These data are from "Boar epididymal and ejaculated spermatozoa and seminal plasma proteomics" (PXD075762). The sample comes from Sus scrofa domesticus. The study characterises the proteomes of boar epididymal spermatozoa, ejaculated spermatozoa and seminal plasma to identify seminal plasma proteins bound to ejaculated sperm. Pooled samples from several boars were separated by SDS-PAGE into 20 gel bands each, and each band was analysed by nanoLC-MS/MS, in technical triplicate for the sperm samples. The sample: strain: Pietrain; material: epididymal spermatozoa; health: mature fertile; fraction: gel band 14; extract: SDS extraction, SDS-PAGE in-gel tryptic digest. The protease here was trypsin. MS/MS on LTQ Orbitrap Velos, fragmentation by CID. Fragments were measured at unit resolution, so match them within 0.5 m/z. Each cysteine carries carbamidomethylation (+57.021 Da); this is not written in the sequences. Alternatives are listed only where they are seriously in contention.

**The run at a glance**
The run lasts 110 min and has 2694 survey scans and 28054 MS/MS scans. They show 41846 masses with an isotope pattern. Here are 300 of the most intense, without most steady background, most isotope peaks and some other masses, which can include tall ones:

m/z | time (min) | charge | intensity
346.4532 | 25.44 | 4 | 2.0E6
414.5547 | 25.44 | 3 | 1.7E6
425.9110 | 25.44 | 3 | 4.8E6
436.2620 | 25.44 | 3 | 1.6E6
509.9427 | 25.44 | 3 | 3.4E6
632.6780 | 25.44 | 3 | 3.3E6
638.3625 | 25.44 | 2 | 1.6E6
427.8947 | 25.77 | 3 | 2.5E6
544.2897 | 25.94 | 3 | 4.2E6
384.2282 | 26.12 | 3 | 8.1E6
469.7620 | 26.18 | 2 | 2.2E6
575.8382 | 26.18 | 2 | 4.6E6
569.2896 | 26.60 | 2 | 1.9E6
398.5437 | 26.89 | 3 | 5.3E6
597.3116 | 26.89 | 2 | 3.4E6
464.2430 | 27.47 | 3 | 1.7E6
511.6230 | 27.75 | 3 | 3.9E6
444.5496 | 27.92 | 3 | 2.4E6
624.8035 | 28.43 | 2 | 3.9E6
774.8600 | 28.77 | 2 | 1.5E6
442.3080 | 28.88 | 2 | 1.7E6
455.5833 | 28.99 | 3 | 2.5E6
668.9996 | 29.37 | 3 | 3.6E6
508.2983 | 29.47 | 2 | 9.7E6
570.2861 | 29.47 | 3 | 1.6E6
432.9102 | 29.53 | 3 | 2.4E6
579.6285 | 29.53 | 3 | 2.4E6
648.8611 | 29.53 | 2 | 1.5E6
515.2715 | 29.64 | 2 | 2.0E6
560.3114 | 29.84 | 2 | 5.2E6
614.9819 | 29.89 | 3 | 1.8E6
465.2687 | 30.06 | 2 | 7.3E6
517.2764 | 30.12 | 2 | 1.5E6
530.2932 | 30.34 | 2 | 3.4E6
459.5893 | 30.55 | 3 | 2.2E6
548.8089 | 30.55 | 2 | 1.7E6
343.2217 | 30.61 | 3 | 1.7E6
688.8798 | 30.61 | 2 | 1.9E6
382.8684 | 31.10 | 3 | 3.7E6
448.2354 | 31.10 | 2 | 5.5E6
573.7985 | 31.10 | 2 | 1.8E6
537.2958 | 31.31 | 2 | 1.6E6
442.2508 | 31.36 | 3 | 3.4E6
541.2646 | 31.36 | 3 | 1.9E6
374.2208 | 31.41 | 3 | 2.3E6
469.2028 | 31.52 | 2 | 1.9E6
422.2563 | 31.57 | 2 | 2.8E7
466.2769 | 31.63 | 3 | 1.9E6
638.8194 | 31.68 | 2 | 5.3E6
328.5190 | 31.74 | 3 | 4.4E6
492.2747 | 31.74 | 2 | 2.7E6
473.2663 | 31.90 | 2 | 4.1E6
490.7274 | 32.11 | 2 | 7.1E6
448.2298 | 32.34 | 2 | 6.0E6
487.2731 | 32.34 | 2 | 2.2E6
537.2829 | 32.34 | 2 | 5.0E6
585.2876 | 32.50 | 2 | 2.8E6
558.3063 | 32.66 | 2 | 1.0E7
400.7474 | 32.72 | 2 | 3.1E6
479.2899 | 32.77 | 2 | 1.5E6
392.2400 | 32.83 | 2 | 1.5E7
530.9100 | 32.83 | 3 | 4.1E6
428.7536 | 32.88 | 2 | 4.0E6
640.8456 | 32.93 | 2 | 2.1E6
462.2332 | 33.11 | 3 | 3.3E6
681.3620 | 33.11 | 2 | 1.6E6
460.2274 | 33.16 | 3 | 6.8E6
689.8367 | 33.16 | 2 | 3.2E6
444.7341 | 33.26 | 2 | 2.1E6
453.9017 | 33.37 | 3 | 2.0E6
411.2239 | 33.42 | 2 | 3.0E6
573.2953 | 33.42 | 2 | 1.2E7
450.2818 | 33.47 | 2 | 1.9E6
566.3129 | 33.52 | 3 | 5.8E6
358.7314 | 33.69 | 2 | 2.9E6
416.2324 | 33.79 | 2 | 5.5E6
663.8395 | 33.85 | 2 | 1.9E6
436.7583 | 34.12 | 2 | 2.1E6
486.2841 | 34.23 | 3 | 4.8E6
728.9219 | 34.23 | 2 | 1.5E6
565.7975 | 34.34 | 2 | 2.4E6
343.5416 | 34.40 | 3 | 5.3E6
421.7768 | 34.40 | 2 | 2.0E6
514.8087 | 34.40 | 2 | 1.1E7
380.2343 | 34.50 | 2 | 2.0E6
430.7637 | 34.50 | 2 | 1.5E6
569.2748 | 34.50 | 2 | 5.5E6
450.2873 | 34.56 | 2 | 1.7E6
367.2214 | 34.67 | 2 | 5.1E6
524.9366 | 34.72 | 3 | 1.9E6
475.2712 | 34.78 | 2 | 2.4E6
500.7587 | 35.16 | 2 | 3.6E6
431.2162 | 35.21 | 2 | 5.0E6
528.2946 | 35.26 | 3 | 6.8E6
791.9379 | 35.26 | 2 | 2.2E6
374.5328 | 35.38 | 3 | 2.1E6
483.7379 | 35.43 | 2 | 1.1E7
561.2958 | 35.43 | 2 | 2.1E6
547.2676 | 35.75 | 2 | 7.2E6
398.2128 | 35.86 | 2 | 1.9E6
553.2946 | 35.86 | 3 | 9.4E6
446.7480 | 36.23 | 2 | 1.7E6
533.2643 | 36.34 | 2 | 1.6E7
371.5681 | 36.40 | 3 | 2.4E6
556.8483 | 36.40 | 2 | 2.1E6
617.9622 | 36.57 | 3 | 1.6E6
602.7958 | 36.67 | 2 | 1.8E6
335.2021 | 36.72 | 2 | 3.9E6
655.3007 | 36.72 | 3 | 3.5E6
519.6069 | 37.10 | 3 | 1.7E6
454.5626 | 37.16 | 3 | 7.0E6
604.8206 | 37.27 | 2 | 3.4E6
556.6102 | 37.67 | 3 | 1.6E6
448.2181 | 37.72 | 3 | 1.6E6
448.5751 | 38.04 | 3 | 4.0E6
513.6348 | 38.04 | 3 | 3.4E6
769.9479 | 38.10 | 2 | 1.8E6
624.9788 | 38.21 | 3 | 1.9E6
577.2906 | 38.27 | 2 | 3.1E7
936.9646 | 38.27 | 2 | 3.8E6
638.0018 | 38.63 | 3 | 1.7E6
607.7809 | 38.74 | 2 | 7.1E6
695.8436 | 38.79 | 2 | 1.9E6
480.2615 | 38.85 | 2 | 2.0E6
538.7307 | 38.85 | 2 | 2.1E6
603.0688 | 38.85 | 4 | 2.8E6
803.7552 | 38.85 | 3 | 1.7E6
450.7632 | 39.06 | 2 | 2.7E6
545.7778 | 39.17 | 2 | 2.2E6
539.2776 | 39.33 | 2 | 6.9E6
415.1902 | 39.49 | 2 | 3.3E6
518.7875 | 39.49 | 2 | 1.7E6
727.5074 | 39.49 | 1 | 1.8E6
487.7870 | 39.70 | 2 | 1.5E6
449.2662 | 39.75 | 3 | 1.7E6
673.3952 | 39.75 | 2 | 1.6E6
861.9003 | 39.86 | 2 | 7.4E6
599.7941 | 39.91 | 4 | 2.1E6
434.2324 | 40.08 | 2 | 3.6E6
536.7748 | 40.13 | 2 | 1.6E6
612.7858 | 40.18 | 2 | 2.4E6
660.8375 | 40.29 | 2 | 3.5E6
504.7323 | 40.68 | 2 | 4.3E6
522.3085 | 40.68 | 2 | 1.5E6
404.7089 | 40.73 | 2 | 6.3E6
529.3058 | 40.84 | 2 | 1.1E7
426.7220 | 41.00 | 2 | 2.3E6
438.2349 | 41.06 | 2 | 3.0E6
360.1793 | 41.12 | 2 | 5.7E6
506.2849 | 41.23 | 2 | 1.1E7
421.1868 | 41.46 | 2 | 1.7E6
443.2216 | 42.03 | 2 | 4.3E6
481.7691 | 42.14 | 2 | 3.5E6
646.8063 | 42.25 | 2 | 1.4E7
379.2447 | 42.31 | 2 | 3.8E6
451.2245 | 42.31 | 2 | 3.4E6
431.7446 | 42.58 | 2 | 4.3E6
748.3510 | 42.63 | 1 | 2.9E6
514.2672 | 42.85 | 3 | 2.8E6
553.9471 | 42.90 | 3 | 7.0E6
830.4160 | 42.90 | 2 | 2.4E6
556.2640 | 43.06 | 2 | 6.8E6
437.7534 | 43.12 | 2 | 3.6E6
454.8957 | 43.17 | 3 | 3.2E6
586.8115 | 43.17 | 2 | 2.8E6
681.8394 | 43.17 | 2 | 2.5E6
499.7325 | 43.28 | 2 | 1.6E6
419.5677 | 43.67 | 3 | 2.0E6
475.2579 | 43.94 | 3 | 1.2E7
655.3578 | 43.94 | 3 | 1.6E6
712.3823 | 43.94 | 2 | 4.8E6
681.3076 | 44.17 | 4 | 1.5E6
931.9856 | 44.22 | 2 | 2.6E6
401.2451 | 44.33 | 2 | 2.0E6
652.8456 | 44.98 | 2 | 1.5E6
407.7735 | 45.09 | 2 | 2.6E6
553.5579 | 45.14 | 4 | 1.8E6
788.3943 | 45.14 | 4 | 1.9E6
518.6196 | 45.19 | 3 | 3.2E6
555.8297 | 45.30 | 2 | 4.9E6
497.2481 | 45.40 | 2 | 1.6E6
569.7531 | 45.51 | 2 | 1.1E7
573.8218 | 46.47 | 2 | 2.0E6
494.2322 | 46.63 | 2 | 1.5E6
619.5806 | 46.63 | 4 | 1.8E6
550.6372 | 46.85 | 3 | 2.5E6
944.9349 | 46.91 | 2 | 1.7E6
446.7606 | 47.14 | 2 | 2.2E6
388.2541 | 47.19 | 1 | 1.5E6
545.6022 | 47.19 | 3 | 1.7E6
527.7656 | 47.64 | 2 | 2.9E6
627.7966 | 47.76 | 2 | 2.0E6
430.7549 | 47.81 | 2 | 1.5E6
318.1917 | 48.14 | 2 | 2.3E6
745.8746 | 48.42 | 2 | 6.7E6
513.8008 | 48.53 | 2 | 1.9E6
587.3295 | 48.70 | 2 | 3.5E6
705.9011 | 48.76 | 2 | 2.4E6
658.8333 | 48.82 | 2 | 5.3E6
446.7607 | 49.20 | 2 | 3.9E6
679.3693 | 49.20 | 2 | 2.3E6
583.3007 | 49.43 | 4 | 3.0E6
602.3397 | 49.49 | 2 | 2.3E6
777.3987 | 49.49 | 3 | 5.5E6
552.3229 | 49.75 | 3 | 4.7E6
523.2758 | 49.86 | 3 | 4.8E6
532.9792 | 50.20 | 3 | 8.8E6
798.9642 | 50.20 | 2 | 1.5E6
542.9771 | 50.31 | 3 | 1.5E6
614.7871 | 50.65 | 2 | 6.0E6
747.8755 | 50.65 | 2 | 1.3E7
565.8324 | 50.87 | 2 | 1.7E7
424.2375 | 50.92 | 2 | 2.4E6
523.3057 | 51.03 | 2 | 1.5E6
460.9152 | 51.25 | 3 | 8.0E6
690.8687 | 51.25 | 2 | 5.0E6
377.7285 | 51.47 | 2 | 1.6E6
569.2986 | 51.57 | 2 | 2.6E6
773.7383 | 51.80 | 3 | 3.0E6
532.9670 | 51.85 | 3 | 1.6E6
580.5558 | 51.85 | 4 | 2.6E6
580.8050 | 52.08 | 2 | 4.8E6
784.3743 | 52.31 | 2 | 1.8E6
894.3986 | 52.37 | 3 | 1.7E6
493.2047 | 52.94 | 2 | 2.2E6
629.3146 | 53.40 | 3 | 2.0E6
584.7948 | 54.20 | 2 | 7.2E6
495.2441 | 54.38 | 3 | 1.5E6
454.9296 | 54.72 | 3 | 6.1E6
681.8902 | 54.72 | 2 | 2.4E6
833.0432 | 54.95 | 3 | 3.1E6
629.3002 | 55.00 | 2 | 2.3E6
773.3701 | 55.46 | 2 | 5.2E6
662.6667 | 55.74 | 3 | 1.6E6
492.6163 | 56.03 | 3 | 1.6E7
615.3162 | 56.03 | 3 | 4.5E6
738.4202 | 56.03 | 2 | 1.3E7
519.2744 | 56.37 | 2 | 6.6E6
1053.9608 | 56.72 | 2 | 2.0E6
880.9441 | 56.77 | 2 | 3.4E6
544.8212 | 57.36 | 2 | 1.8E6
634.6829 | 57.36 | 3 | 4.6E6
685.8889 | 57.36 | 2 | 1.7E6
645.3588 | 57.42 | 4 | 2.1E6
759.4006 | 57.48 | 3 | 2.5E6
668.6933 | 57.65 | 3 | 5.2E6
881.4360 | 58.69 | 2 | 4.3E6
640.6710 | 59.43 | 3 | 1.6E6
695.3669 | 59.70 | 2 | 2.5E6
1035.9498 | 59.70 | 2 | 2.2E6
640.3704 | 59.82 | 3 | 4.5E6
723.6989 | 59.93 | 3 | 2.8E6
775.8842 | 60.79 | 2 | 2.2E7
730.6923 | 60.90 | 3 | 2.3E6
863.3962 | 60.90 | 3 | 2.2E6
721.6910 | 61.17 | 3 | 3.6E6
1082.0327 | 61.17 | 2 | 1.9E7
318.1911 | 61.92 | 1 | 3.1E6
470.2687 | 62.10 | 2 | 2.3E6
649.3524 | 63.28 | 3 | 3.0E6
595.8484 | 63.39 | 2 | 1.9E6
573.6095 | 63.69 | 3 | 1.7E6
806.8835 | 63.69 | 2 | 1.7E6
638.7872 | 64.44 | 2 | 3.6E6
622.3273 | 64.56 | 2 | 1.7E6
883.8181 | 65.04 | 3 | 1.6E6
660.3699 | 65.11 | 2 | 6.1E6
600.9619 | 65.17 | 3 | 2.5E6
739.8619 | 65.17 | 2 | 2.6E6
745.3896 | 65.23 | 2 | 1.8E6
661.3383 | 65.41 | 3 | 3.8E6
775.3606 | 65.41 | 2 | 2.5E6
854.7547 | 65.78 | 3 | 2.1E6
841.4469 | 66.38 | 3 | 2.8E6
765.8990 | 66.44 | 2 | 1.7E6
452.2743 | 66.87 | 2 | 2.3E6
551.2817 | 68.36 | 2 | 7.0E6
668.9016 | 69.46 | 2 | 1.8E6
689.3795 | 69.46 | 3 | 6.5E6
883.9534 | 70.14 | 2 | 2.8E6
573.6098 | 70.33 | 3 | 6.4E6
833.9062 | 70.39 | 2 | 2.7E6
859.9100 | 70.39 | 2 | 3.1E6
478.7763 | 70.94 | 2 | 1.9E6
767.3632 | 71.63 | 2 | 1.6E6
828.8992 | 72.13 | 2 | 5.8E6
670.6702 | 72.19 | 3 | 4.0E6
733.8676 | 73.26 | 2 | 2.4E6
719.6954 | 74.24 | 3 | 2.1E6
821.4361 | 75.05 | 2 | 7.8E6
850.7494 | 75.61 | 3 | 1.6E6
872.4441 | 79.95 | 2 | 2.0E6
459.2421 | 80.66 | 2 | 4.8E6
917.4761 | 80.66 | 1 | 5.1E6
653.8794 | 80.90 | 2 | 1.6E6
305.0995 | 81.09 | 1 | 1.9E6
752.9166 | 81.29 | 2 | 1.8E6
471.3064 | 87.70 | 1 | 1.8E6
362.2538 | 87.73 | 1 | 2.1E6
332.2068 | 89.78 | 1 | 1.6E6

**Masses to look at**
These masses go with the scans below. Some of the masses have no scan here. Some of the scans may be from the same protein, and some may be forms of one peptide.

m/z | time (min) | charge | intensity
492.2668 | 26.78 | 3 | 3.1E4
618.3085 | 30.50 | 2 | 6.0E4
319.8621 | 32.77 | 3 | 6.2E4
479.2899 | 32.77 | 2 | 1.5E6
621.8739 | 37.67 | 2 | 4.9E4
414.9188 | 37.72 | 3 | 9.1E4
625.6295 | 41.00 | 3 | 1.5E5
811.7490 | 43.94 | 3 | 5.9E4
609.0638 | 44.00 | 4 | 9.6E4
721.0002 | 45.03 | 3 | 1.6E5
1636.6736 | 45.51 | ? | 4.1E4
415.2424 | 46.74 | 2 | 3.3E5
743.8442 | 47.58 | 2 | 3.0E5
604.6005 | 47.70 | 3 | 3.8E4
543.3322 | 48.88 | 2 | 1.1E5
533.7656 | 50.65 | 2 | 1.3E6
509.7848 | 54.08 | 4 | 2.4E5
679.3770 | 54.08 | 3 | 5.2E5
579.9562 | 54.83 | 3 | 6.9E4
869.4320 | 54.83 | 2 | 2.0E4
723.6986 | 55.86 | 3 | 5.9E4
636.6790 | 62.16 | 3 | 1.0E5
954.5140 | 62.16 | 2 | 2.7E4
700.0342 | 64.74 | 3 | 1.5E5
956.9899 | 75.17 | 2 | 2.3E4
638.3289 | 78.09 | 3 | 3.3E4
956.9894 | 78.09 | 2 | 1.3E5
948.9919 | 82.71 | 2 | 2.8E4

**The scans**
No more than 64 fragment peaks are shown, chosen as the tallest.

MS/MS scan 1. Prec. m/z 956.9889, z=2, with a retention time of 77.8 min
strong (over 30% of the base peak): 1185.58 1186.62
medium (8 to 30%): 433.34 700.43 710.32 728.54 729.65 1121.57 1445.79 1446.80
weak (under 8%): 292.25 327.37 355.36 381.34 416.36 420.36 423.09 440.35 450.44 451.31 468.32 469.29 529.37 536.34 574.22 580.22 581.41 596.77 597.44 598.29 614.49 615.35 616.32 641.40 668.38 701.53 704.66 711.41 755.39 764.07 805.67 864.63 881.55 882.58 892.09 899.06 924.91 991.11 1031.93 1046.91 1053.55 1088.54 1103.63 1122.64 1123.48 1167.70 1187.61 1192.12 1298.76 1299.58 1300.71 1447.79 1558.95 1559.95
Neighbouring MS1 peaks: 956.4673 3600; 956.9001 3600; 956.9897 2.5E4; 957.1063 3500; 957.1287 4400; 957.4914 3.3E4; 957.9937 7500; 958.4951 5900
Fragment matches:
y4 420.36
y6 668.38
y7 755.39
y10 1088.54
y11 1185.58
y12 1298.76
y13 1445.79
y14 1558.95
b4 355.36
b5 468.32
b6 615.35
b7 728.54
b9 882.58
y11-H2O 1167.70
b5-H2O 450.44
b6-H2O 597.44
b7-H2O 710.32
b9-H2O 864.63
a4 327.37
a5 440.35
a7 700.43
b6-H2O iso1 598.29
b6 iso1 616.32
y11 iso1 1186.62
y12 iso1 1299.58
y13 iso1 1446.80
y14 iso1 1559.95
Candidates, best first:
1. SPGIIFIPGYISTM(ox)N(deam)GTK (95%)
From: Palmitoyl-protein thioesterase ABHD10, mitochondrial (A0A8D1CBL3)

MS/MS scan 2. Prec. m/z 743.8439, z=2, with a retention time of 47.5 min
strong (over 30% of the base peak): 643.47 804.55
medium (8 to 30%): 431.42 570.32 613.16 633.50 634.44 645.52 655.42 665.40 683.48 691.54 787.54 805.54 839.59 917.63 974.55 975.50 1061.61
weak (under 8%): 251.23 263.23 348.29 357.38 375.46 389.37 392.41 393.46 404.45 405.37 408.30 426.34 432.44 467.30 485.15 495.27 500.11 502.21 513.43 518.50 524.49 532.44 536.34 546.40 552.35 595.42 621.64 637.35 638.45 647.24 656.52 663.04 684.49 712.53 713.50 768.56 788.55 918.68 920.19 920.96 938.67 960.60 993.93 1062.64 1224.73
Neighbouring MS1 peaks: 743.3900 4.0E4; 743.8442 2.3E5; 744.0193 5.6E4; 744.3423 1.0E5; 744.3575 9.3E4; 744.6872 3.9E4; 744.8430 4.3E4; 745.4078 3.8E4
Fragment matches:
y4 431.42
y5 546.40
y6 633.50
y8 804.55
y9 917.63
y10 974.55
y11 1061.61
y12 1224.73
y12²⁺ 613.16
b2 263.23
b3 426.34
b4 513.43
b5 570.32
b6 683.48
y3-NH3 357.38
y8-NH3 787.54
b3-H2O 408.30
b4-H2O 495.27
b5-H2O 552.35
b6-H2O 665.40
a6 655.42
b6 iso1 684.49
y8-NH3 iso1 788.55
y8 iso1 805.54
y9 iso1 918.68
y10 iso1 975.50
y11 iso1 1062.64
Candidates, best first:
1. FDYSGIGNSDGNLK (99%)
From: Palmitoyl-protein thioesterase ABHD10, mitochondrial (A0A8D1CBL3)

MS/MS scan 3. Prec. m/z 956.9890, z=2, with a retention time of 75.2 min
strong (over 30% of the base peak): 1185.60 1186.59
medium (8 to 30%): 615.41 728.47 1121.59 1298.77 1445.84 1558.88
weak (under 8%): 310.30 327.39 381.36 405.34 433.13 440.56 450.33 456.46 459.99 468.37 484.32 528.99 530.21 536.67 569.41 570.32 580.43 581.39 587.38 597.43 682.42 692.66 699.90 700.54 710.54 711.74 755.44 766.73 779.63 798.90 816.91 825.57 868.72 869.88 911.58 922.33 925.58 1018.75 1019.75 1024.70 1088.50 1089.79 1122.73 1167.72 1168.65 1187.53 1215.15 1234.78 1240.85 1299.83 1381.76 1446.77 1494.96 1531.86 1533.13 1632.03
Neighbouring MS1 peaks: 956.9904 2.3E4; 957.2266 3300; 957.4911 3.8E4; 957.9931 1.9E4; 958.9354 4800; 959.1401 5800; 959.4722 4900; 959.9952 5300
The same precursor as scan 1, but 3 min earlier. Recurring here: that scan's b6, b7, y7, y10, y11, y12, y13 and y14.
Fragment matches:
y7 755.44
y10 1088.50
y11 1185.60
y12 1298.77
y13 1445.84
y14 1558.88
b5 468.37
b6 615.41
b7 728.47
b8 825.57
b5-H2O 450.33
b6-H2O 597.43
b7-H2O 710.54
a6 587.38
a7 700.54
y11 iso1 1186.59
y12 iso1 1299.83
y13 iso1 1446.77
Candidates, best first:
1. SPGIIFIPGYISTM(ox)N(deam)GTK (75%)
From: Palmitoyl-protein thioesterase ABHD10, mitochondrial (A0A8D1CBL3), if the peptide is right

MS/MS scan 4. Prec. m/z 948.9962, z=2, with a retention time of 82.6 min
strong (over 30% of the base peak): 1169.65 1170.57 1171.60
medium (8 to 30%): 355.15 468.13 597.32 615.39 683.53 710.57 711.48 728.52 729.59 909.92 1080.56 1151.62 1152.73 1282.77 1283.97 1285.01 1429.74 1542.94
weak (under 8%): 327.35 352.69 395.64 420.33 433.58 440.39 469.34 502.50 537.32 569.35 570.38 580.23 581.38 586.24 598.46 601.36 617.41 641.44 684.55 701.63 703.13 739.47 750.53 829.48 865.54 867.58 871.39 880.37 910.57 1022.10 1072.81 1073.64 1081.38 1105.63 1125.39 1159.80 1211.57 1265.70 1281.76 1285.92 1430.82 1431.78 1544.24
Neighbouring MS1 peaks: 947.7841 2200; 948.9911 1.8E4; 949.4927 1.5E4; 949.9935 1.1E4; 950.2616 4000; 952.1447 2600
Compared with scan 1, this peptide measures about 15.99 Da lighter. Recurring here: scan 1's b4, b5, b6, b7 and y4. Shifted by that mass: that scan's y7 to 739.47, y11 to 1169.65, y12 to 1282.77, y13 to 1429.74, y14 to 1542.94.
Fragment matches:
y4 420.33
y7 739.47
y11 1169.65
y12 1282.77
y13 1429.74
y14 1542.94
b4 355.15
b5 468.13
b6 615.39
b7 728.52
y11-H2O 1151.62
y11-NH3 1152.73
y12-NH3 1265.70
b6-H2O 597.32
b7-H2O 710.57
a4 327.35
a5 440.39
b6-H2O iso1 598.46
b7 iso1 729.59
y13 iso1 1430.82
Candidates, best first:
1. SPGIIFIPGYISTMN(deam)GTK (80%)
From: Palmitoyl-protein thioesterase ABHD10, mitochondrial (A0A8D1CBL3), if the peptide is right

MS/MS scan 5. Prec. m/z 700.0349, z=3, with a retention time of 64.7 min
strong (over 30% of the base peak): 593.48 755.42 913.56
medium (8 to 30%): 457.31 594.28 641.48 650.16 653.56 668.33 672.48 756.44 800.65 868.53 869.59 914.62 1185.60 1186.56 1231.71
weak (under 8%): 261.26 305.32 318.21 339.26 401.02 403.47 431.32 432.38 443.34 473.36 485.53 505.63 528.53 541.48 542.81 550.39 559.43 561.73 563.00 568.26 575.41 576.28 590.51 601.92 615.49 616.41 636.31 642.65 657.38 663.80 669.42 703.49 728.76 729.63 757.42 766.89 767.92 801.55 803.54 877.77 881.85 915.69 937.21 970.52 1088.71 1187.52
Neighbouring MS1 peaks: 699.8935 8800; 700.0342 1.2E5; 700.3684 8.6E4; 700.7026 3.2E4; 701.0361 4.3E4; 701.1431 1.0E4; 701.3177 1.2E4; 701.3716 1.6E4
Against scan 1, the neutral mass is about 185.12 Da heavier. The peaks in common include scan 1's y6, y7, y10 and y11. Moved by the same mass: scan 1's b5 to 653.56 (b7 here), b6 to 800.65 (b8 here).
Fragment matches:
y3 305.32
y6 668.33
y7 755.42
y8 868.53
y10 1088.71
y11 1185.60
y11²⁺ 593.48
y12²⁺ 650.16
b7 653.56
b8 800.65
b9²⁺ 457.31
b13²⁺ 672.48
y17²⁺ or b9 913.56
y6 iso1 669.42
y7 iso1 756.44
b8 iso1 801.55
y8 iso1 869.59
Candidates, best first:
1. GKSPGIIFIPGYISTM(ox)N(deam)GTK (85%)
From: Palmitoyl-protein thioesterase ABHD10, mitochondrial (A0A8D1CBL3)

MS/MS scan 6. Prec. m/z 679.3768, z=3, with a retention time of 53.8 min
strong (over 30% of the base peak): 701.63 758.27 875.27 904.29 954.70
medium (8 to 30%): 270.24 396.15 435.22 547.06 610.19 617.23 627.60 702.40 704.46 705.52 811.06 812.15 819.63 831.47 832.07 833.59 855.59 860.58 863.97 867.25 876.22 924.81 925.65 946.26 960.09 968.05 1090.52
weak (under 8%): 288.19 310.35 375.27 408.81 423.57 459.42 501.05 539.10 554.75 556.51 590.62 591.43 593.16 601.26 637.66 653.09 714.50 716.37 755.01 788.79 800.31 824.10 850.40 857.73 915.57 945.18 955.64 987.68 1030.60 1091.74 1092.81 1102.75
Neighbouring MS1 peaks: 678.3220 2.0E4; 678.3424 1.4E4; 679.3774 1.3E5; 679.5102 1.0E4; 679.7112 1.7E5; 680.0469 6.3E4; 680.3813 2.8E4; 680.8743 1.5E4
Fragment matches:
y7 833.59
y12²⁺ 701.63
y13²⁺ 758.27
y14²⁺ 831.47
y15²⁺ 875.27
y16²⁺ 924.81
y17²⁺ 968.05
b3 288.19
b4 375.27
b10 1090.52
b3-H2O 270.24
b6-H2O 617.23
b7-H2O 704.46
b8-H2O 860.58
Candidates, best first:
1. TSVSFLSRPDLPNLAYKK (99%)
From: Palmitoyl-protein thioesterase ABHD10, mitochondrial (A0A8D1CBL3)

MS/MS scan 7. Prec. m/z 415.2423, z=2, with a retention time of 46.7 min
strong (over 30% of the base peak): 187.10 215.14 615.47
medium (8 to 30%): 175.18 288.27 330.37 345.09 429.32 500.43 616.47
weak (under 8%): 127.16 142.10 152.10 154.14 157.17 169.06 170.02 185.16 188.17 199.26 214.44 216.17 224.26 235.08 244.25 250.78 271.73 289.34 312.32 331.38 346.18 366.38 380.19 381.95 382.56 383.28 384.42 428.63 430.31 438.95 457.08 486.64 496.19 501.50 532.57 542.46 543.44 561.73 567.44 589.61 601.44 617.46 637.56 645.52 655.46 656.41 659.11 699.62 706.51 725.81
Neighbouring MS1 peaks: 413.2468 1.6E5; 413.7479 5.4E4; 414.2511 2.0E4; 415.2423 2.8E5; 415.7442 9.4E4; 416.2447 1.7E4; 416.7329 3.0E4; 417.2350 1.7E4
Fragment matches:
y1 175.18
y2 288.27
y4 500.43
y5 615.47
b2 215.14
b3 330.37
b4 429.32
b5 542.46
a2 187.10
b4 iso1 430.31
y4 iso1 501.50
y5 iso1 616.47
Candidates, best first:
1. DVDVILR (99%)
From: Palmitoyl-protein thioesterase ABHD10, mitochondrial (A0A8D1CBL3)

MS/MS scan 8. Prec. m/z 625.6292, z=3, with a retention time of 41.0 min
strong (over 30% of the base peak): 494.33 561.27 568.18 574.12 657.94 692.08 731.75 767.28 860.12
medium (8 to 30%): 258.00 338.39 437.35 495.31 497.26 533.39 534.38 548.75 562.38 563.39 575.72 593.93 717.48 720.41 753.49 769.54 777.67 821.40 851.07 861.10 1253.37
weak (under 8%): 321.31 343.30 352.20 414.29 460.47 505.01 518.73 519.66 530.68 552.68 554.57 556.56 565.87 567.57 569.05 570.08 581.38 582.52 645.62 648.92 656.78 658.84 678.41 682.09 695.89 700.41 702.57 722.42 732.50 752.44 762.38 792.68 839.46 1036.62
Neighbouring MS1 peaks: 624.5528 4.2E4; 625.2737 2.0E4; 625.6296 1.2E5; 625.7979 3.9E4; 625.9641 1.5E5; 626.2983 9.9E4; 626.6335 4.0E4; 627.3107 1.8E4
Fragment matches:
y2 338.39
y4 494.33
y6 752.44
y7 839.46
y9²⁺ 565.87
y11²⁺ 657.94
y12²⁺ 731.75
y13²⁺ 767.28
y14²⁺ 860.12
b3 343.30
b4 414.29
b5 561.27
b9 1036.62
b9²⁺ 518.73
b14²⁺ 769.54
y7-H2O 821.40
a5 533.39
a7 717.48
y3 or b8²⁺ 437.35
b15²⁺ or y14-H2O²⁺ 851.07
y4 iso1 495.31
Candidates, best first:
1. GVWAM(ox)PSKYSEEGVYR (99%)
From: Palmitoyl-protein thioesterase ABHD10, mitochondrial (A0A8D1CBL3)

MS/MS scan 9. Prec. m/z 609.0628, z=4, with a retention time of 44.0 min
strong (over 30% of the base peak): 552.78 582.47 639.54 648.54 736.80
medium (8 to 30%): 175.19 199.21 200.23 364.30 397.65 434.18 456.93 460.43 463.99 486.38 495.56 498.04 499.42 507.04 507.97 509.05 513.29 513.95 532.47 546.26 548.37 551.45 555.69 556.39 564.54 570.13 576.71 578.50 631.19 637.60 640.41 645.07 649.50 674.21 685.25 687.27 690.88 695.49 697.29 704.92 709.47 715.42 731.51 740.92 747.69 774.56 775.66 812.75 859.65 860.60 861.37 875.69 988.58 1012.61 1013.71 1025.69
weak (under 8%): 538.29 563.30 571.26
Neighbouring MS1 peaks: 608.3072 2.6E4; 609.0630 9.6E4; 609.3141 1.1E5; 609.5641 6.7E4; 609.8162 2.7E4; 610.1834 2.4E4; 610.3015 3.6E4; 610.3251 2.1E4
Fragment matches:
y1 175.19
y4 460.43
y7 774.56
y8 875.69
y9 1012.61
y9²⁺ 507.04
y11²⁺ 648.54
y12²⁺ 704.92
y19³⁺ 736.80
b3 364.30
b8²⁺ 463.99
b9 1025.69
b10²⁺ 570.13
y11-H2O²⁺ 639.54
a2 199.21
y7 iso1 775.66
Candidates, best first:
1. LLHGM(ox)KDDVIPWHTSVQVADR (99%)
From: Palmitoyl-protein thioesterase ABHD10, mitochondrial (A0A8D1CBL3)

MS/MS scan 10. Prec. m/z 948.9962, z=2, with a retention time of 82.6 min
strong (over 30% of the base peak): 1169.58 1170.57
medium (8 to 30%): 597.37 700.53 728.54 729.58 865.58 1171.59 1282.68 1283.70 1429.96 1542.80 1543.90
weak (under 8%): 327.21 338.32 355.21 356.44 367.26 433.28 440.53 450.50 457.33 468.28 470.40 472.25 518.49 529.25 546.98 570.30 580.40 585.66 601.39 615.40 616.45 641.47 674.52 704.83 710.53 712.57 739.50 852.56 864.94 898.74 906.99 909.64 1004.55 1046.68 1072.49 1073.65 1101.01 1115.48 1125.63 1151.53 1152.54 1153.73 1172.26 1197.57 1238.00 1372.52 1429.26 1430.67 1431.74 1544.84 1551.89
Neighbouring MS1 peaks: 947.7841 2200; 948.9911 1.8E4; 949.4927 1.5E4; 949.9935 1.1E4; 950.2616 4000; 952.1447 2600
Relative to scan 1, this peptide measures about 15.99 Da lighter. Shared peaks include that scan's b4, b5, b6 and b7. Shifted by that mass: that scan's y7 to 739.50, y10 to 1072.49, y11 to 1169.58, y12 to 1282.68, y14 to 1542.80.
Fragment matches:
y7 739.50
y8 852.56
y10 1072.49
y11 1169.58
y12 1282.68
y14 1542.80
b4 355.21
b5 468.28
b6 615.40
b7 728.54
y11-H2O 1151.53
y11-NH3 1152.54
b6-H2O 597.37
b7-H2O 710.53
a4 327.21
a7 700.53
b7 iso1 729.58
y11-NH3 iso1 1153.73
y11 iso1 1170.57
y12 iso1 1283.70
Candidates, best first:
1. SPGIIFIPGYISTMN(deam)GTK (75%)
From: Palmitoyl-protein thioesterase ABHD10, mitochondrial (A0A8D1CBL3), if the peptide is right

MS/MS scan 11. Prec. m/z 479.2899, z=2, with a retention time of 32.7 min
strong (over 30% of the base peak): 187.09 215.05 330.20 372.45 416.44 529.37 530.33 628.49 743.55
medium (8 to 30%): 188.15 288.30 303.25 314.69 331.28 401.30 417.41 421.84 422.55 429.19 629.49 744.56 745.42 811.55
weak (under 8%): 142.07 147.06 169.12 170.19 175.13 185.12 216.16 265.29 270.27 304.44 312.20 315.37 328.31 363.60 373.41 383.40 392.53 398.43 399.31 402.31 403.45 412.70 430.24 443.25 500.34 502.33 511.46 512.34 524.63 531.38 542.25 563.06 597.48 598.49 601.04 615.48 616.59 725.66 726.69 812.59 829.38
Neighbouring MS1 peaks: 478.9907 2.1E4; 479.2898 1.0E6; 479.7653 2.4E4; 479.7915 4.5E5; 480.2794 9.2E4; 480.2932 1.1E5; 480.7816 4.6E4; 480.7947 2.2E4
Relative to scan 7, the neutral mass is about 128.10 Da heavier. Recurring here: scan 7's b2, b3, b4 and b5. Moved by the same mass: scan 7's y1 to 303.25 (y2 here), y2 to 416.44 (y3 here), y4 to 628.49 (y5 here), y5 to 743.55 (y6 here).
Fragment matches:
y1 147.06
y2 303.25
y3 416.44
y4 529.37
y5 628.49
y5²⁺ 314.69
y6 743.55
y6²⁺ 372.45
y7²⁺ 421.84
b2 215.05
b3 330.20
b4 429.19
b5 542.25
b7 811.55
y4-NH3 512.34
b3-H2O 312.20
a2 187.09
y3 iso1 417.41
b4 iso1 430.24
y4 iso1 530.33
y5 iso1 629.49
y6 iso1 744.56
Candidates, best first:
1. DVDVILRK (99%)
From: Palmitoyl-protein thioesterase ABHD10, mitochondrial (A0A8D1CBL3)

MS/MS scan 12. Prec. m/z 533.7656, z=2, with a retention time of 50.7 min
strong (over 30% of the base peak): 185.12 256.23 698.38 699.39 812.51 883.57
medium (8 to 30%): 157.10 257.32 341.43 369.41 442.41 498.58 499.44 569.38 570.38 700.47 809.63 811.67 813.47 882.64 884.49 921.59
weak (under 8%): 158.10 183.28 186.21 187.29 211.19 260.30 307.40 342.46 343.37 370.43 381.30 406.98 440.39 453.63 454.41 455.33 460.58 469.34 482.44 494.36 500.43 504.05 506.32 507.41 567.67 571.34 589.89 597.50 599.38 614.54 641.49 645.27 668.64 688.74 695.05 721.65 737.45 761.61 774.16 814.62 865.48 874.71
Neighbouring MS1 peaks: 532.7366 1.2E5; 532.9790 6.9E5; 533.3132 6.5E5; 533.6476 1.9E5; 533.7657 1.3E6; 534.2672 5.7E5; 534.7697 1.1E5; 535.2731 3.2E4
Fragment matches:
y2 307.40
y3 454.41
y4 569.38
y5 698.38
y6 811.67
y7 882.64
b2 185.12
b3 256.23
b4 369.41
y7-NH3 865.48
a2 157.10
y8²⁺ or b5 498.58
Candidates, best first:
1. ALAIEDFCK (99%)
From: Palmitoyl-protein thioesterase ABHD10, mitochondrial (A0A8D1CBL3)

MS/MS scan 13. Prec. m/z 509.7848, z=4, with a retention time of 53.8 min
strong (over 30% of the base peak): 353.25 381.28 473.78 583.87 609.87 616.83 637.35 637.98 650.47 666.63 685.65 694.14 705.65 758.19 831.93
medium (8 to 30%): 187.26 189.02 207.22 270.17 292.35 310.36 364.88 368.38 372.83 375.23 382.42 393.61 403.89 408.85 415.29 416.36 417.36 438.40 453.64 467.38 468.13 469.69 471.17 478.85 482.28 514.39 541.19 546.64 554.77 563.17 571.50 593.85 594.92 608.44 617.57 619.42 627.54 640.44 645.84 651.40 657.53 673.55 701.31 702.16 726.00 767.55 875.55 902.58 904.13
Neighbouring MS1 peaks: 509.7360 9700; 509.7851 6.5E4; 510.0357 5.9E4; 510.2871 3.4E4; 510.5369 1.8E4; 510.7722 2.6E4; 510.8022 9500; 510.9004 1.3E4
The same neutral mass as scan 6, in a different charge state and at about the same time. Shared peaks include that scan's b4, y12²⁺, y13²⁺ and y14²⁺.
Fragment matches:
y3 438.40
y7²⁺ 417.36
y8²⁺ 473.78
y12²⁺ 701.31
y13²⁺ 758.19
y14²⁺ 831.93
y15³⁺ 583.87
y16³⁺ 616.83
b2 189.02
b4 375.23
b3-H2O 270.17
Candidates, best first:
1. TSVSFLSRPDLPNLAYKK (99%)
From: Palmitoyl-protein thioesterase ABHD10, mitochondrial (A0A8D1CBL3)

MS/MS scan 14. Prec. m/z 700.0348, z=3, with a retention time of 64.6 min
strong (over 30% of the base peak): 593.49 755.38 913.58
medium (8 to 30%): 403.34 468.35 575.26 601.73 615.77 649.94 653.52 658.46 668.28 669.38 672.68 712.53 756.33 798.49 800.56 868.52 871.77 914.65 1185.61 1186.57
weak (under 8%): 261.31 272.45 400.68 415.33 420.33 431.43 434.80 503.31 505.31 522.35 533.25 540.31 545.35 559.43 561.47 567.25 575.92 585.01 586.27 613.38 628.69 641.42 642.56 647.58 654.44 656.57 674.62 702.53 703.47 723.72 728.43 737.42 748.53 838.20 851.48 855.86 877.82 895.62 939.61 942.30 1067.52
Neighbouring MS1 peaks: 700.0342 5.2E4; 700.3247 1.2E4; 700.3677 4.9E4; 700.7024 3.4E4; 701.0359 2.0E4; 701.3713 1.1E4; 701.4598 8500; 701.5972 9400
The same precursor as scan 5 and at about the same time. Recurring here: scan 5's b8, b13²⁺, y6, y7, y8, y11, y11²⁺ and y12²⁺.
Fragment matches:
y4 420.33
y5 567.25
y6 668.28
y7 755.38
y8 868.52
y8²⁺ 434.80
y11 1185.61
y11²⁺ 593.49
y12²⁺ 649.94
b6 540.31
b7 653.52
b8 800.56
b12²⁺ 615.77
b13²⁺ 672.68
y4-NH3 403.34
y7-H2O 737.42
y8-NH3 851.48
b6-H2O 522.35
b9-H2O 895.62
b9 or y17²⁺ 913.58
b7 iso1 654.44
y6 iso1 669.38
y7 iso1 756.33
y11 iso1 1186.57
Candidates, best first:
1. GKSPGIIFIPGYISTM(ox)N(deam)GTK (95%)
From: Palmitoyl-protein thioesterase ABHD10, mitochondrial (A0A8D1CBL3)

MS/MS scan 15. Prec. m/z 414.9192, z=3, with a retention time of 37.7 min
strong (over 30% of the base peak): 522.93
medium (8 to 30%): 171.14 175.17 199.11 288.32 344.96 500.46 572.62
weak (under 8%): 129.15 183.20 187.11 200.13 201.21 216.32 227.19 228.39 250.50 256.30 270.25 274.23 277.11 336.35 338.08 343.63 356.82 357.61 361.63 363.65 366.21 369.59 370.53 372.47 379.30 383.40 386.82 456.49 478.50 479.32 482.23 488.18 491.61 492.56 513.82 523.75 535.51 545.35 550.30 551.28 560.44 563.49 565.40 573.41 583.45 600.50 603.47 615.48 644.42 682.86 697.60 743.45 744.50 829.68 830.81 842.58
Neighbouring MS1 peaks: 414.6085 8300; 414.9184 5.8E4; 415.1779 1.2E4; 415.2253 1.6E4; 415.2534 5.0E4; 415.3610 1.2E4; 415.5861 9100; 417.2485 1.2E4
Relative to scan 7, this peptide measures about 413.27 Da heavier. The peaks in common include scan 7's y1, y2, y4 and y5. Moved by the same mass: scan 7's b3 to 743.45 (b7 here), b4 to 842.58 (b8 here).
Fragment matches:
y1 175.17
y2 288.32
y4 500.46
y5 615.48
y9²⁺ 522.93
y10²⁺ 572.62
b2 199.11
b7 743.45
b8 842.58
y2-H2O 270.25
a2 171.14
b7 iso1 744.50
Candidates, best first:
1. VVSKDVDVILR (99%)
From: Palmitoyl-protein thioesterase ABHD10, mitochondrial (A0A8D1CBL3)

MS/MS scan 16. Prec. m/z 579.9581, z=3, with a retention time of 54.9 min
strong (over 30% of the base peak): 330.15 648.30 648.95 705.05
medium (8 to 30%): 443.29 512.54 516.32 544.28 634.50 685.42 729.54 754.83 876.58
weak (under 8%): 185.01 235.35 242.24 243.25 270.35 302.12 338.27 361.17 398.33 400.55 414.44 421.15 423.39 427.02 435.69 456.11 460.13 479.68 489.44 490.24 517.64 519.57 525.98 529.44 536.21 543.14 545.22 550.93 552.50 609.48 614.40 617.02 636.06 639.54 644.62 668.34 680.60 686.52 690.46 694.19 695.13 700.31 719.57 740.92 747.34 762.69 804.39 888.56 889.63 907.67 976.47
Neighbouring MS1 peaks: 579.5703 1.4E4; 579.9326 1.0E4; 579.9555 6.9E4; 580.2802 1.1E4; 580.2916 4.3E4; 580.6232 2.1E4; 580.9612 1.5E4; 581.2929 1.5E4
Relative to scan 9, the neutral mass is about 695.37 Da lighter. The peaks in common include that scan's y4, y11²⁺ and y12²⁺. Shifted by that mass: scan 9's b9 to 330.15 (b3 here).
Fragment matches:
y3 361.17
y4 460.13
y11²⁺ 648.30
y12²⁺ 705.05
y13²⁺ 754.83
b3 330.15
b4 443.29
a3 302.12
Candidates, best first:
1. DDVIPWHTSVQVADR (90%)
From: Palmitoyl-protein thioesterase ABHD10, mitochondrial (A0A8D1CBL3)

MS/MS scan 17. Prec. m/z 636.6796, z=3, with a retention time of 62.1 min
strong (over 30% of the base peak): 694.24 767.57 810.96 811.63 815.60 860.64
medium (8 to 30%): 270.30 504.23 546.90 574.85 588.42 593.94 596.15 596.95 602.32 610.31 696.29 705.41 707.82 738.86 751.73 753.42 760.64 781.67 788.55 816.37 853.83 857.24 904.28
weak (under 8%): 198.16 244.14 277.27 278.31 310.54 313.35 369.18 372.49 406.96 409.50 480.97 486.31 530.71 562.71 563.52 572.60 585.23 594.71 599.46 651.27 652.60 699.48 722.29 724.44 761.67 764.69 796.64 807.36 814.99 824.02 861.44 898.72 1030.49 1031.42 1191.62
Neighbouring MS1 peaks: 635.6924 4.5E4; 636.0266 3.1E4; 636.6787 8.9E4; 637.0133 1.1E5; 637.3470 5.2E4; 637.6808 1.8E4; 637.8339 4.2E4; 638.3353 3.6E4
Against scan 6, the neutral mass is about 128.09 Da lighter. Shifted by that mass, divided by the ion's charge: scan 6's y7 to 705.41 (y6 here), y13²⁺ to 694.24 (y12²⁺ here), y14²⁺ to 767.57 (y13²⁺ here), y15²⁺ to 810.96 (y14²⁺ here), y16²⁺ to 860.64 (y15²⁺ here).
Fragment matches:
y6 705.41
y9 1030.49
y12²⁺ 694.24
y13²⁺ 767.57
y14²⁺ 810.96
y15²⁺ 860.64
y16²⁺ 904.28
b7 722.29
b11²⁺ 602.32
b13²⁺ 707.82
b14²⁺ 764.69
b5-H2O 504.23
y9 iso1 1031.42
Candidates, best first:
1. TSVSFLSRPDLPNLAYK (99%)
From: Palmitoyl-protein thioesterase ABHD10, mitochondrial (A0A8D1CBL3)

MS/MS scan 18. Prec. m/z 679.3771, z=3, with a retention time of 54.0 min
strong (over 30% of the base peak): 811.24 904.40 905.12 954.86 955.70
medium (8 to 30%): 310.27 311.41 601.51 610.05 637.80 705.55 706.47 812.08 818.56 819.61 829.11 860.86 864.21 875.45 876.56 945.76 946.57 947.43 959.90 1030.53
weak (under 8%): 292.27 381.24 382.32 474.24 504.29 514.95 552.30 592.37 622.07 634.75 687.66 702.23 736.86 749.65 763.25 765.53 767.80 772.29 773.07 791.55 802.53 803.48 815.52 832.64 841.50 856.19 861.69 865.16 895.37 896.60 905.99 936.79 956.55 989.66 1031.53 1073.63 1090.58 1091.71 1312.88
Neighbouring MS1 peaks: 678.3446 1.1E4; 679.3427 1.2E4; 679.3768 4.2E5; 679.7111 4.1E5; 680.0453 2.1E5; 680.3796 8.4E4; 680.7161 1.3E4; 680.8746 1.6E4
Against scan 17, the neutral mass is about 128.09 Da heavier. Recurring here: that scan's y6, y9, y14²⁺, y15²⁺ and y16²⁺. Shifted by that mass, divided by the ion's charge: that scan's b13²⁺ to 772.29 (b14²⁺ here).
Fragment matches:
y2 310.27
y3 381.24
y6 705.55
y7 818.56
y9 1030.53
y11²⁺ 637.80
y14²⁺ 811.24
y15²⁺ 860.86
y16²⁺ 904.40
y17²⁺ 954.86
b10²⁺ 552.30
b11²⁺ 610.05
b14²⁺ 772.29
b16²⁺ 864.21
y2-H2O 292.27
b9-NH3 989.66
b17²⁺ or y17-H2O²⁺ 945.76
y7 iso1 819.61
y9 iso1 1031.53
Candidates, best first:
1. KTSVSFLSRPDLPNLAYK (99%)
From: Palmitoyl-protein thioesterase ABHD10, mitochondrial (A0A8D1CBL3)

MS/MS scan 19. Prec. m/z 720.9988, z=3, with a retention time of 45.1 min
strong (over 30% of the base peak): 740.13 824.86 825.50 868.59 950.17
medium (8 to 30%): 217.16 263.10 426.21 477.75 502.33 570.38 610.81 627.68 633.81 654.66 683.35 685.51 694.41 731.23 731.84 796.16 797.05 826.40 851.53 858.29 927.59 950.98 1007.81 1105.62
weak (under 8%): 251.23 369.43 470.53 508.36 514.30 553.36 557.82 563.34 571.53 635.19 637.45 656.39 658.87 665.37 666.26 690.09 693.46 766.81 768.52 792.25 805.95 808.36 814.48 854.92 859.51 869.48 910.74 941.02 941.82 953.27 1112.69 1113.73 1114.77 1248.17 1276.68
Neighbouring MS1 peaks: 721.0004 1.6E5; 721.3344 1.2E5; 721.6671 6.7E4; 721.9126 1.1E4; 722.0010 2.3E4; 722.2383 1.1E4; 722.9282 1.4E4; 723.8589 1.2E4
Against scan 2, this peptide measures about 674.30 Da heavier. Shared peaks include that scan's b2, b3, b5 and b6. Shifted by that mass, divided by the ion's charge: that scan's y4 to 1105.62 (y10 here), y12²⁺ to 950.17 (y18²⁺ here).
Fragment matches:
y6 693.46
y10 1105.62
y10²⁺ 553.36
y11²⁺ 610.81
y12²⁺ 654.66
y14²⁺ 740.13
y16²⁺ 824.86
y17²⁺ 868.59
y18²⁺ 950.17
y18³⁺ 633.81
b2 263.10
b3 426.21
b5 570.38
b6 683.35
y18-H2O²⁺ 941.02
b6-H2O 665.37
y19²⁺ or b19²⁺ 1007.81
Candidates, best first:
1. FDYSGIGNSDGNLKECTVGK (99%)
From: Palmitoyl-protein thioesterase ABHD10, mitochondrial (A0A8D1CBL3)

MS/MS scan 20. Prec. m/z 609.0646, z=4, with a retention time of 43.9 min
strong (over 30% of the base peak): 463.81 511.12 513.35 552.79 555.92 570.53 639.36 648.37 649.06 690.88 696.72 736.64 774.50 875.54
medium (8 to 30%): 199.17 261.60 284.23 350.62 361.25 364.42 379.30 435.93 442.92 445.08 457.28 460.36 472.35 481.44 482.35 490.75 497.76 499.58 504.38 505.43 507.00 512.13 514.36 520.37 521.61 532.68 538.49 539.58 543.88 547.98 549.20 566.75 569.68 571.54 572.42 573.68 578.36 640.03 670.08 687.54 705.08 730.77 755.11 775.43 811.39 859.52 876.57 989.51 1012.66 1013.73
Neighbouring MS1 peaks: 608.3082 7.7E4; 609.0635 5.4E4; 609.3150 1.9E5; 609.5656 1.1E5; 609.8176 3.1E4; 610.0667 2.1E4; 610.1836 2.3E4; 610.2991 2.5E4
Same precursor as scan 9 and at about the same time. Shared peaks include scan 9's y4, y7, y8, y9, y9²⁺, y11²⁺, y12²⁺ and y19³⁺.
Fragment matches:
y3 361.25
y4 460.36
y6 687.54
y7 774.50
y8 875.54
y9 1012.66
y9²⁺ 507.00
y11²⁺ 648.37
y12²⁺ 705.08
y18³⁺ 690.88
y19³⁺ 736.64
b3 364.42
b8²⁺ 463.81
b9²⁺ 513.35
a2 199.17
y7 iso1 775.43
y8 iso1 876.57
y9 iso1 1013.73
Candidates, best first:
1. LLHGM(ox)KDDVIPWHTSVQVADR (99%)
From: Palmitoyl-protein thioesterase ABHD10, mitochondrial (A0A8D1CBL3)

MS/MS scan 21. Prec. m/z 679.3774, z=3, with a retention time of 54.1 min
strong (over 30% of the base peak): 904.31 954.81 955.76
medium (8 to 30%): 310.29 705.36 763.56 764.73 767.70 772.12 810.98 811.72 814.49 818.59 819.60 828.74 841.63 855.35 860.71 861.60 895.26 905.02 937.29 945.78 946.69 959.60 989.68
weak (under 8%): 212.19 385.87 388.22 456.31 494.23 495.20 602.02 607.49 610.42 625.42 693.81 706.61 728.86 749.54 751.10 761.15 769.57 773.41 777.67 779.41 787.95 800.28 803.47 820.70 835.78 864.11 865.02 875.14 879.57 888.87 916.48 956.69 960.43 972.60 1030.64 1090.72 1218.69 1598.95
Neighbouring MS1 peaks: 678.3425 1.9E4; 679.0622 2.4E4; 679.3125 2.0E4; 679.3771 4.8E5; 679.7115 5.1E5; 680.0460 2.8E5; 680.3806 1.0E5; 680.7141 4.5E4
The same precursor as scan 18 and at about the same time. The peaks in common include that scan's y2, y6, y7, y9, y14²⁺, y15²⁺, y16²⁺ and y17²⁺.
Fragment matches:
y2 310.29
y4 494.23
y6 705.36
y7 818.59
y9 1030.64
y13²⁺ 767.70
y14²⁺ 810.98
y15²⁺ 860.71
y16²⁺ 904.31
y17²⁺ 954.81
b7 763.56
b11 1218.69
b14²⁺ 772.12
b15²⁺ 828.74
b16²⁺ 864.11
y8-NH3 916.48
y16-H2O²⁺ 895.26
b2-H2O 212.19
b9-NH3 989.68
b15-H2O²⁺ 819.60
b16-H2O²⁺ 855.35
b17²⁺ or y17-H2O²⁺ 945.78
Candidates, best first:
1. KTSVSFLSRPDLPNLAYK (99%)
From: Palmitoyl-protein thioesterase ABHD10, mitochondrial (A0A8D1CBL3)

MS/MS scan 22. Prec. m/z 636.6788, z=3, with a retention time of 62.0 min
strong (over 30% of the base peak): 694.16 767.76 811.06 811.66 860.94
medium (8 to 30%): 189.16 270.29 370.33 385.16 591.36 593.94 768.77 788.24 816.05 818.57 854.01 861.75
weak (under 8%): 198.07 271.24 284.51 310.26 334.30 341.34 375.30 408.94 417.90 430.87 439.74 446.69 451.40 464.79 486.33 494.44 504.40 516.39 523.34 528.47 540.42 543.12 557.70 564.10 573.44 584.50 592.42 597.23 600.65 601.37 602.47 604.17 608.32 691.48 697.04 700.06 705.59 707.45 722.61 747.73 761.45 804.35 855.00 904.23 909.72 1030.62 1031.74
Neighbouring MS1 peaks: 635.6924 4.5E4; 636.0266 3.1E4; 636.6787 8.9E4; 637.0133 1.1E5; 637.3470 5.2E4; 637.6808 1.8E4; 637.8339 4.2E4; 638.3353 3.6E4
The same precursor as scan 17 and at about the same time. The peaks in common include scan 17's b11²⁺, y6, y9, y12²⁺, y13²⁺, y14²⁺, y15²⁺ and y16²⁺.
Fragment matches:
y2 310.26
y4 494.44
y5 608.32
y6 705.59
y7 818.57
y9 1030.62
y12²⁺ 694.16
y13²⁺ 767.76
y14²⁺ 811.06
y15²⁺ 860.94
y16²⁺ 904.23
b2 189.16
b4 375.30
b7 722.61
b11²⁺ 602.47
y5-NH3 591.36
b3-H2O 270.29
b5-H2O 504.40
Candidates, best first:
1. TSVSFLSRPDLPNLAYK (99%)
From: Palmitoyl-protein thioesterase ABHD10, mitochondrial (A0A8D1CBL3)

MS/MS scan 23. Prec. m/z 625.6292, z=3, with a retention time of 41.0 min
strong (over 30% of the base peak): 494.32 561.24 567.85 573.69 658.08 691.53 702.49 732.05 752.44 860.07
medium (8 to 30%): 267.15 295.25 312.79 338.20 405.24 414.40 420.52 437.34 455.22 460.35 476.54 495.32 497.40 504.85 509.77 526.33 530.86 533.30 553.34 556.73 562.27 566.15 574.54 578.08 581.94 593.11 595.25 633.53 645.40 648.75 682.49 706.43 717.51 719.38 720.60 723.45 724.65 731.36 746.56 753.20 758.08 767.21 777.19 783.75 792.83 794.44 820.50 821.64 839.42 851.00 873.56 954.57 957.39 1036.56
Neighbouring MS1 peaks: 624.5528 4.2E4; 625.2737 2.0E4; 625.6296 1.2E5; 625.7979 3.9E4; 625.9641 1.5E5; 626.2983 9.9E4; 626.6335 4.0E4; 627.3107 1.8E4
The same precursor as scan 8 and at about the same time. The peaks in common include that scan's b9, y2, y4, y6, y7, y11²⁺, y12²⁺ and y14²⁺.
Fragment matches:
y2 338.20
y4 494.32
y6 752.44
y7 839.42
y11²⁺ 658.08
y12²⁺ 731.36
y14²⁺ 860.07
y14³⁺ 573.69
b5 561.24
b8 873.56
b9 1036.56
b12²⁺ 691.53
b12-H2O²⁺ 682.49
a5 533.30
y3 or b8²⁺ 437.34
b15²⁺ or y14-H2O²⁺ 851.00
y4 iso1 495.32
Candidates, best first:
1. GVWAM(ox)PSKYSEEGVYR (99%)
From: Palmitoyl-protein thioesterase ABHD10, mitochondrial (A0A8D1CBL3)

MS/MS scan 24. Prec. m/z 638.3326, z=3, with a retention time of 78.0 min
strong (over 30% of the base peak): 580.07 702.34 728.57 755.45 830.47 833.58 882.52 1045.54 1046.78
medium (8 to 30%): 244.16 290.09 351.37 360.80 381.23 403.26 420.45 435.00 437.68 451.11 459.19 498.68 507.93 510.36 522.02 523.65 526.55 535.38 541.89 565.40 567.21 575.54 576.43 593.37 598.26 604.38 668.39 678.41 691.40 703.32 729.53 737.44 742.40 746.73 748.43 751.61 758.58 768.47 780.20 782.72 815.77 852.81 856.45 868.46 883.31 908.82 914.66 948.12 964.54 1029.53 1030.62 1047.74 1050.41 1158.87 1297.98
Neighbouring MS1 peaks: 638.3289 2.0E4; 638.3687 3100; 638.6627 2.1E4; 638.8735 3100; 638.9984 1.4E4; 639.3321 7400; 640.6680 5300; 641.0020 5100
The same neutral mass as scan 1, in a different charge state and at about the same time. Shared peaks include that scan's b7, b9, y4, y6 and y7.
Fragment matches:
y4 420.45
y5 567.21
y6 668.39
y7 755.45
y8 868.46
y8²⁺ 435.00
y11²⁺ 593.37
y14²⁺ 780.20
b7 728.57
b9 882.52
b10 1045.54
b10²⁺ 523.65
b11 1158.87
b11²⁺ 580.07
b16²⁺ 833.58
y4-NH3 403.26
y7-H2O 737.44
b7 iso1 729.53
Candidates, best first:
1. SPGIIFIPGYISTM(ox)N(deam)GTK (75%)
From: Palmitoyl-protein thioesterase ABHD10, mitochondrial (A0A8D1CBL3), if the peptide is right

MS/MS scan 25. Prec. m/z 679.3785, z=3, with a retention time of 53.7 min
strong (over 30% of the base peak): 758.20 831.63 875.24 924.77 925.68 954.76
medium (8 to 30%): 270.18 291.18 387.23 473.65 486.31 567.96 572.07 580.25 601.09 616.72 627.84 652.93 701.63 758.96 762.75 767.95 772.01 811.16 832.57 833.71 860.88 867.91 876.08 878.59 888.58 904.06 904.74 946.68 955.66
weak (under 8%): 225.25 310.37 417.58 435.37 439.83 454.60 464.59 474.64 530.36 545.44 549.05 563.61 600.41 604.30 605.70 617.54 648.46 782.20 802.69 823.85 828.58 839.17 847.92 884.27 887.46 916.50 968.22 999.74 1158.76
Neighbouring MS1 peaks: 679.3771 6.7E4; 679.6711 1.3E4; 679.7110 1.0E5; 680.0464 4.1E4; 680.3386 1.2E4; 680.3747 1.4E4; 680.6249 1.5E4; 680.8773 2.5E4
Same neutral mass as scan 13, in a different charge state and at about the same time. Recurring here: scan 13's y12²⁺, y13²⁺, y14²⁺ and y16³⁺.
Fragment matches:
y8 946.68
y10 1158.76
y10²⁺ 580.25
y10³⁺ 387.23
y12²⁺ 701.63
y13²⁺ 758.20
y14²⁺ 831.63
y15²⁺ 875.24
y16²⁺ 924.77
y16³⁺ 616.72
y17²⁺ 968.22
b8 878.59
b8²⁺ 439.83
y5-H2O 604.30
b3-H2O 270.18
Candidates, best first:
1. TSVSFLSRPDLPNLAYKK (99%)
From: Palmitoyl-protein thioesterase ABHD10, mitochondrial (A0A8D1CBL3)

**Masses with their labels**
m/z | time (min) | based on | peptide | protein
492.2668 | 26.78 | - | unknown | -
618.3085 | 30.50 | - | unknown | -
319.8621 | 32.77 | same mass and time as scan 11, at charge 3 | DVDVILRK | Palmitoyl-protein thioesterase ABHD10, mitochondrial (A0A8D1CBL3)
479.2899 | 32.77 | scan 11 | DVDVILRK | Palmitoyl-protein thioesterase ABHD10, mitochondrial (A0A8D1CBL3)
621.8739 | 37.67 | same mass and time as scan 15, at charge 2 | VVSKDVDVILR | Palmitoyl-protein thioesterase ABHD10, mitochondrial (A0A8D1CBL3)
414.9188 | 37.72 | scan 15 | VVSKDVDVILR | Palmitoyl-protein thioesterase ABHD10, mitochondrial (A0A8D1CBL3)
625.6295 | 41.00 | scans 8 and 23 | GVWAM(ox)PSKYSEEGVYR | Palmitoyl-protein thioesterase ABHD10, mitochondrial (A0A8D1CBL3)
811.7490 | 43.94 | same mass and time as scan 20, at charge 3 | LLHGM(ox)KDDVIPWHTSVQVADR | Palmitoyl-protein thioesterase ABHD10, mitochondrial (A0A8D1CBL3)
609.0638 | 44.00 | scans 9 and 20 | LLHGM(ox)KDDVIPWHTSVQVADR | Palmitoyl-protein thioesterase ABHD10, mitochondrial (A0A8D1CBL3)
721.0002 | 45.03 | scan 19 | FDYSGIGNSDGNLKECTVGK | Palmitoyl-protein thioesterase ABHD10, mitochondrial (A0A8D1CBL3)
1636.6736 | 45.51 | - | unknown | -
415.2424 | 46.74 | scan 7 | DVDVILR | Palmitoyl-protein thioesterase ABHD10, mitochondrial (A0A8D1CBL3)
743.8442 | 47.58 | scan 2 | FDYSGIGNSDGNLK | Palmitoyl-protein thioesterase ABHD10, mitochondrial (A0A8D1CBL3)
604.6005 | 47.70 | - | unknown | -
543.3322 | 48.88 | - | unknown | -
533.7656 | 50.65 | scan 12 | ALAIEDFCK | Palmitoyl-protein thioesterase ABHD10, mitochondrial (A0A8D1CBL3)
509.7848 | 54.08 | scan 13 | TSVSFLSRPDLPNLAYKK | Palmitoyl-protein thioesterase ABHD10, mitochondrial (A0A8D1CBL3)
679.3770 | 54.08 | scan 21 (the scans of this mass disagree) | KTSVSFLSRPDLPNLAYK | Palmitoyl-protein thioesterase ABHD10, mitochondrial (A0A8D1CBL3)
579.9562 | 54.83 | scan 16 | DDVIPWHTSVQVADR | Palmitoyl-protein thioesterase ABHD10, mitochondrial (A0A8D1CBL3)
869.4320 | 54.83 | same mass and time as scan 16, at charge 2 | DDVIPWHTSVQVADR | Palmitoyl-protein thioesterase ABHD10, mitochondrial (A0A8D1CBL3)
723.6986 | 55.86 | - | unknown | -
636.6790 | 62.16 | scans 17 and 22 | TSVSFLSRPDLPNLAYK | Palmitoyl-protein thioesterase ABHD10, mitochondrial (A0A8D1CBL3)
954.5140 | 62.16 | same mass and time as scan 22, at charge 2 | TSVSFLSRPDLPNLAYK | Palmitoyl-protein thioesterase ABHD10, mitochondrial (A0A8D1CBL3)
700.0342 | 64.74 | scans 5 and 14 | GKSPGIIFIPGYISTM(ox)N(deam)GTK | Palmitoyl-protein thioesterase ABHD10, mitochondrial (A0A8D1CBL3)
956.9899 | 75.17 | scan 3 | SPGIIFIPGYISTM(ox)N(deam)GTK (uncertain) | Palmitoyl-protein thioesterase ABHD10, mitochondrial (A0A8D1CBL3), if the peptide is right
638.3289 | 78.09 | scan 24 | SPGIIFIPGYISTM(ox)N(deam)GTK (uncertain) | Palmitoyl-protein thioesterase ABHD10, mitochondrial (A0A8D1CBL3), if the peptide is right
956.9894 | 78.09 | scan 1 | SPGIIFIPGYISTM(ox)N(deam)GTK | Palmitoyl-protein thioesterase ABHD10, mitochondrial (A0A8D1CBL3)
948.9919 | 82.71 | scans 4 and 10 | SPGIIFIPGYISTMN(deam)GTK (uncertain) | Palmitoyl-protein thioesterase ABHD10, mitochondrial (A0A8D1CBL3), if the peptide is right

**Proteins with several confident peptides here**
- Scans 1, 2, 5, 6, 7, 8, 9, 11, 12, 13, 14, 15, 16, 17, 18, 19, 20, 21, 22, 23 and 25: 14 peptides of Palmitoyl-protein thioesterase ABHD10, mitochondrial (A0A8D1CBL3). These scans cover residues 56-74, 77-105, 114-133, 205-220 and 247-279 of its 310 residues. Scans 3, 4, 10 and 24 may belong here too.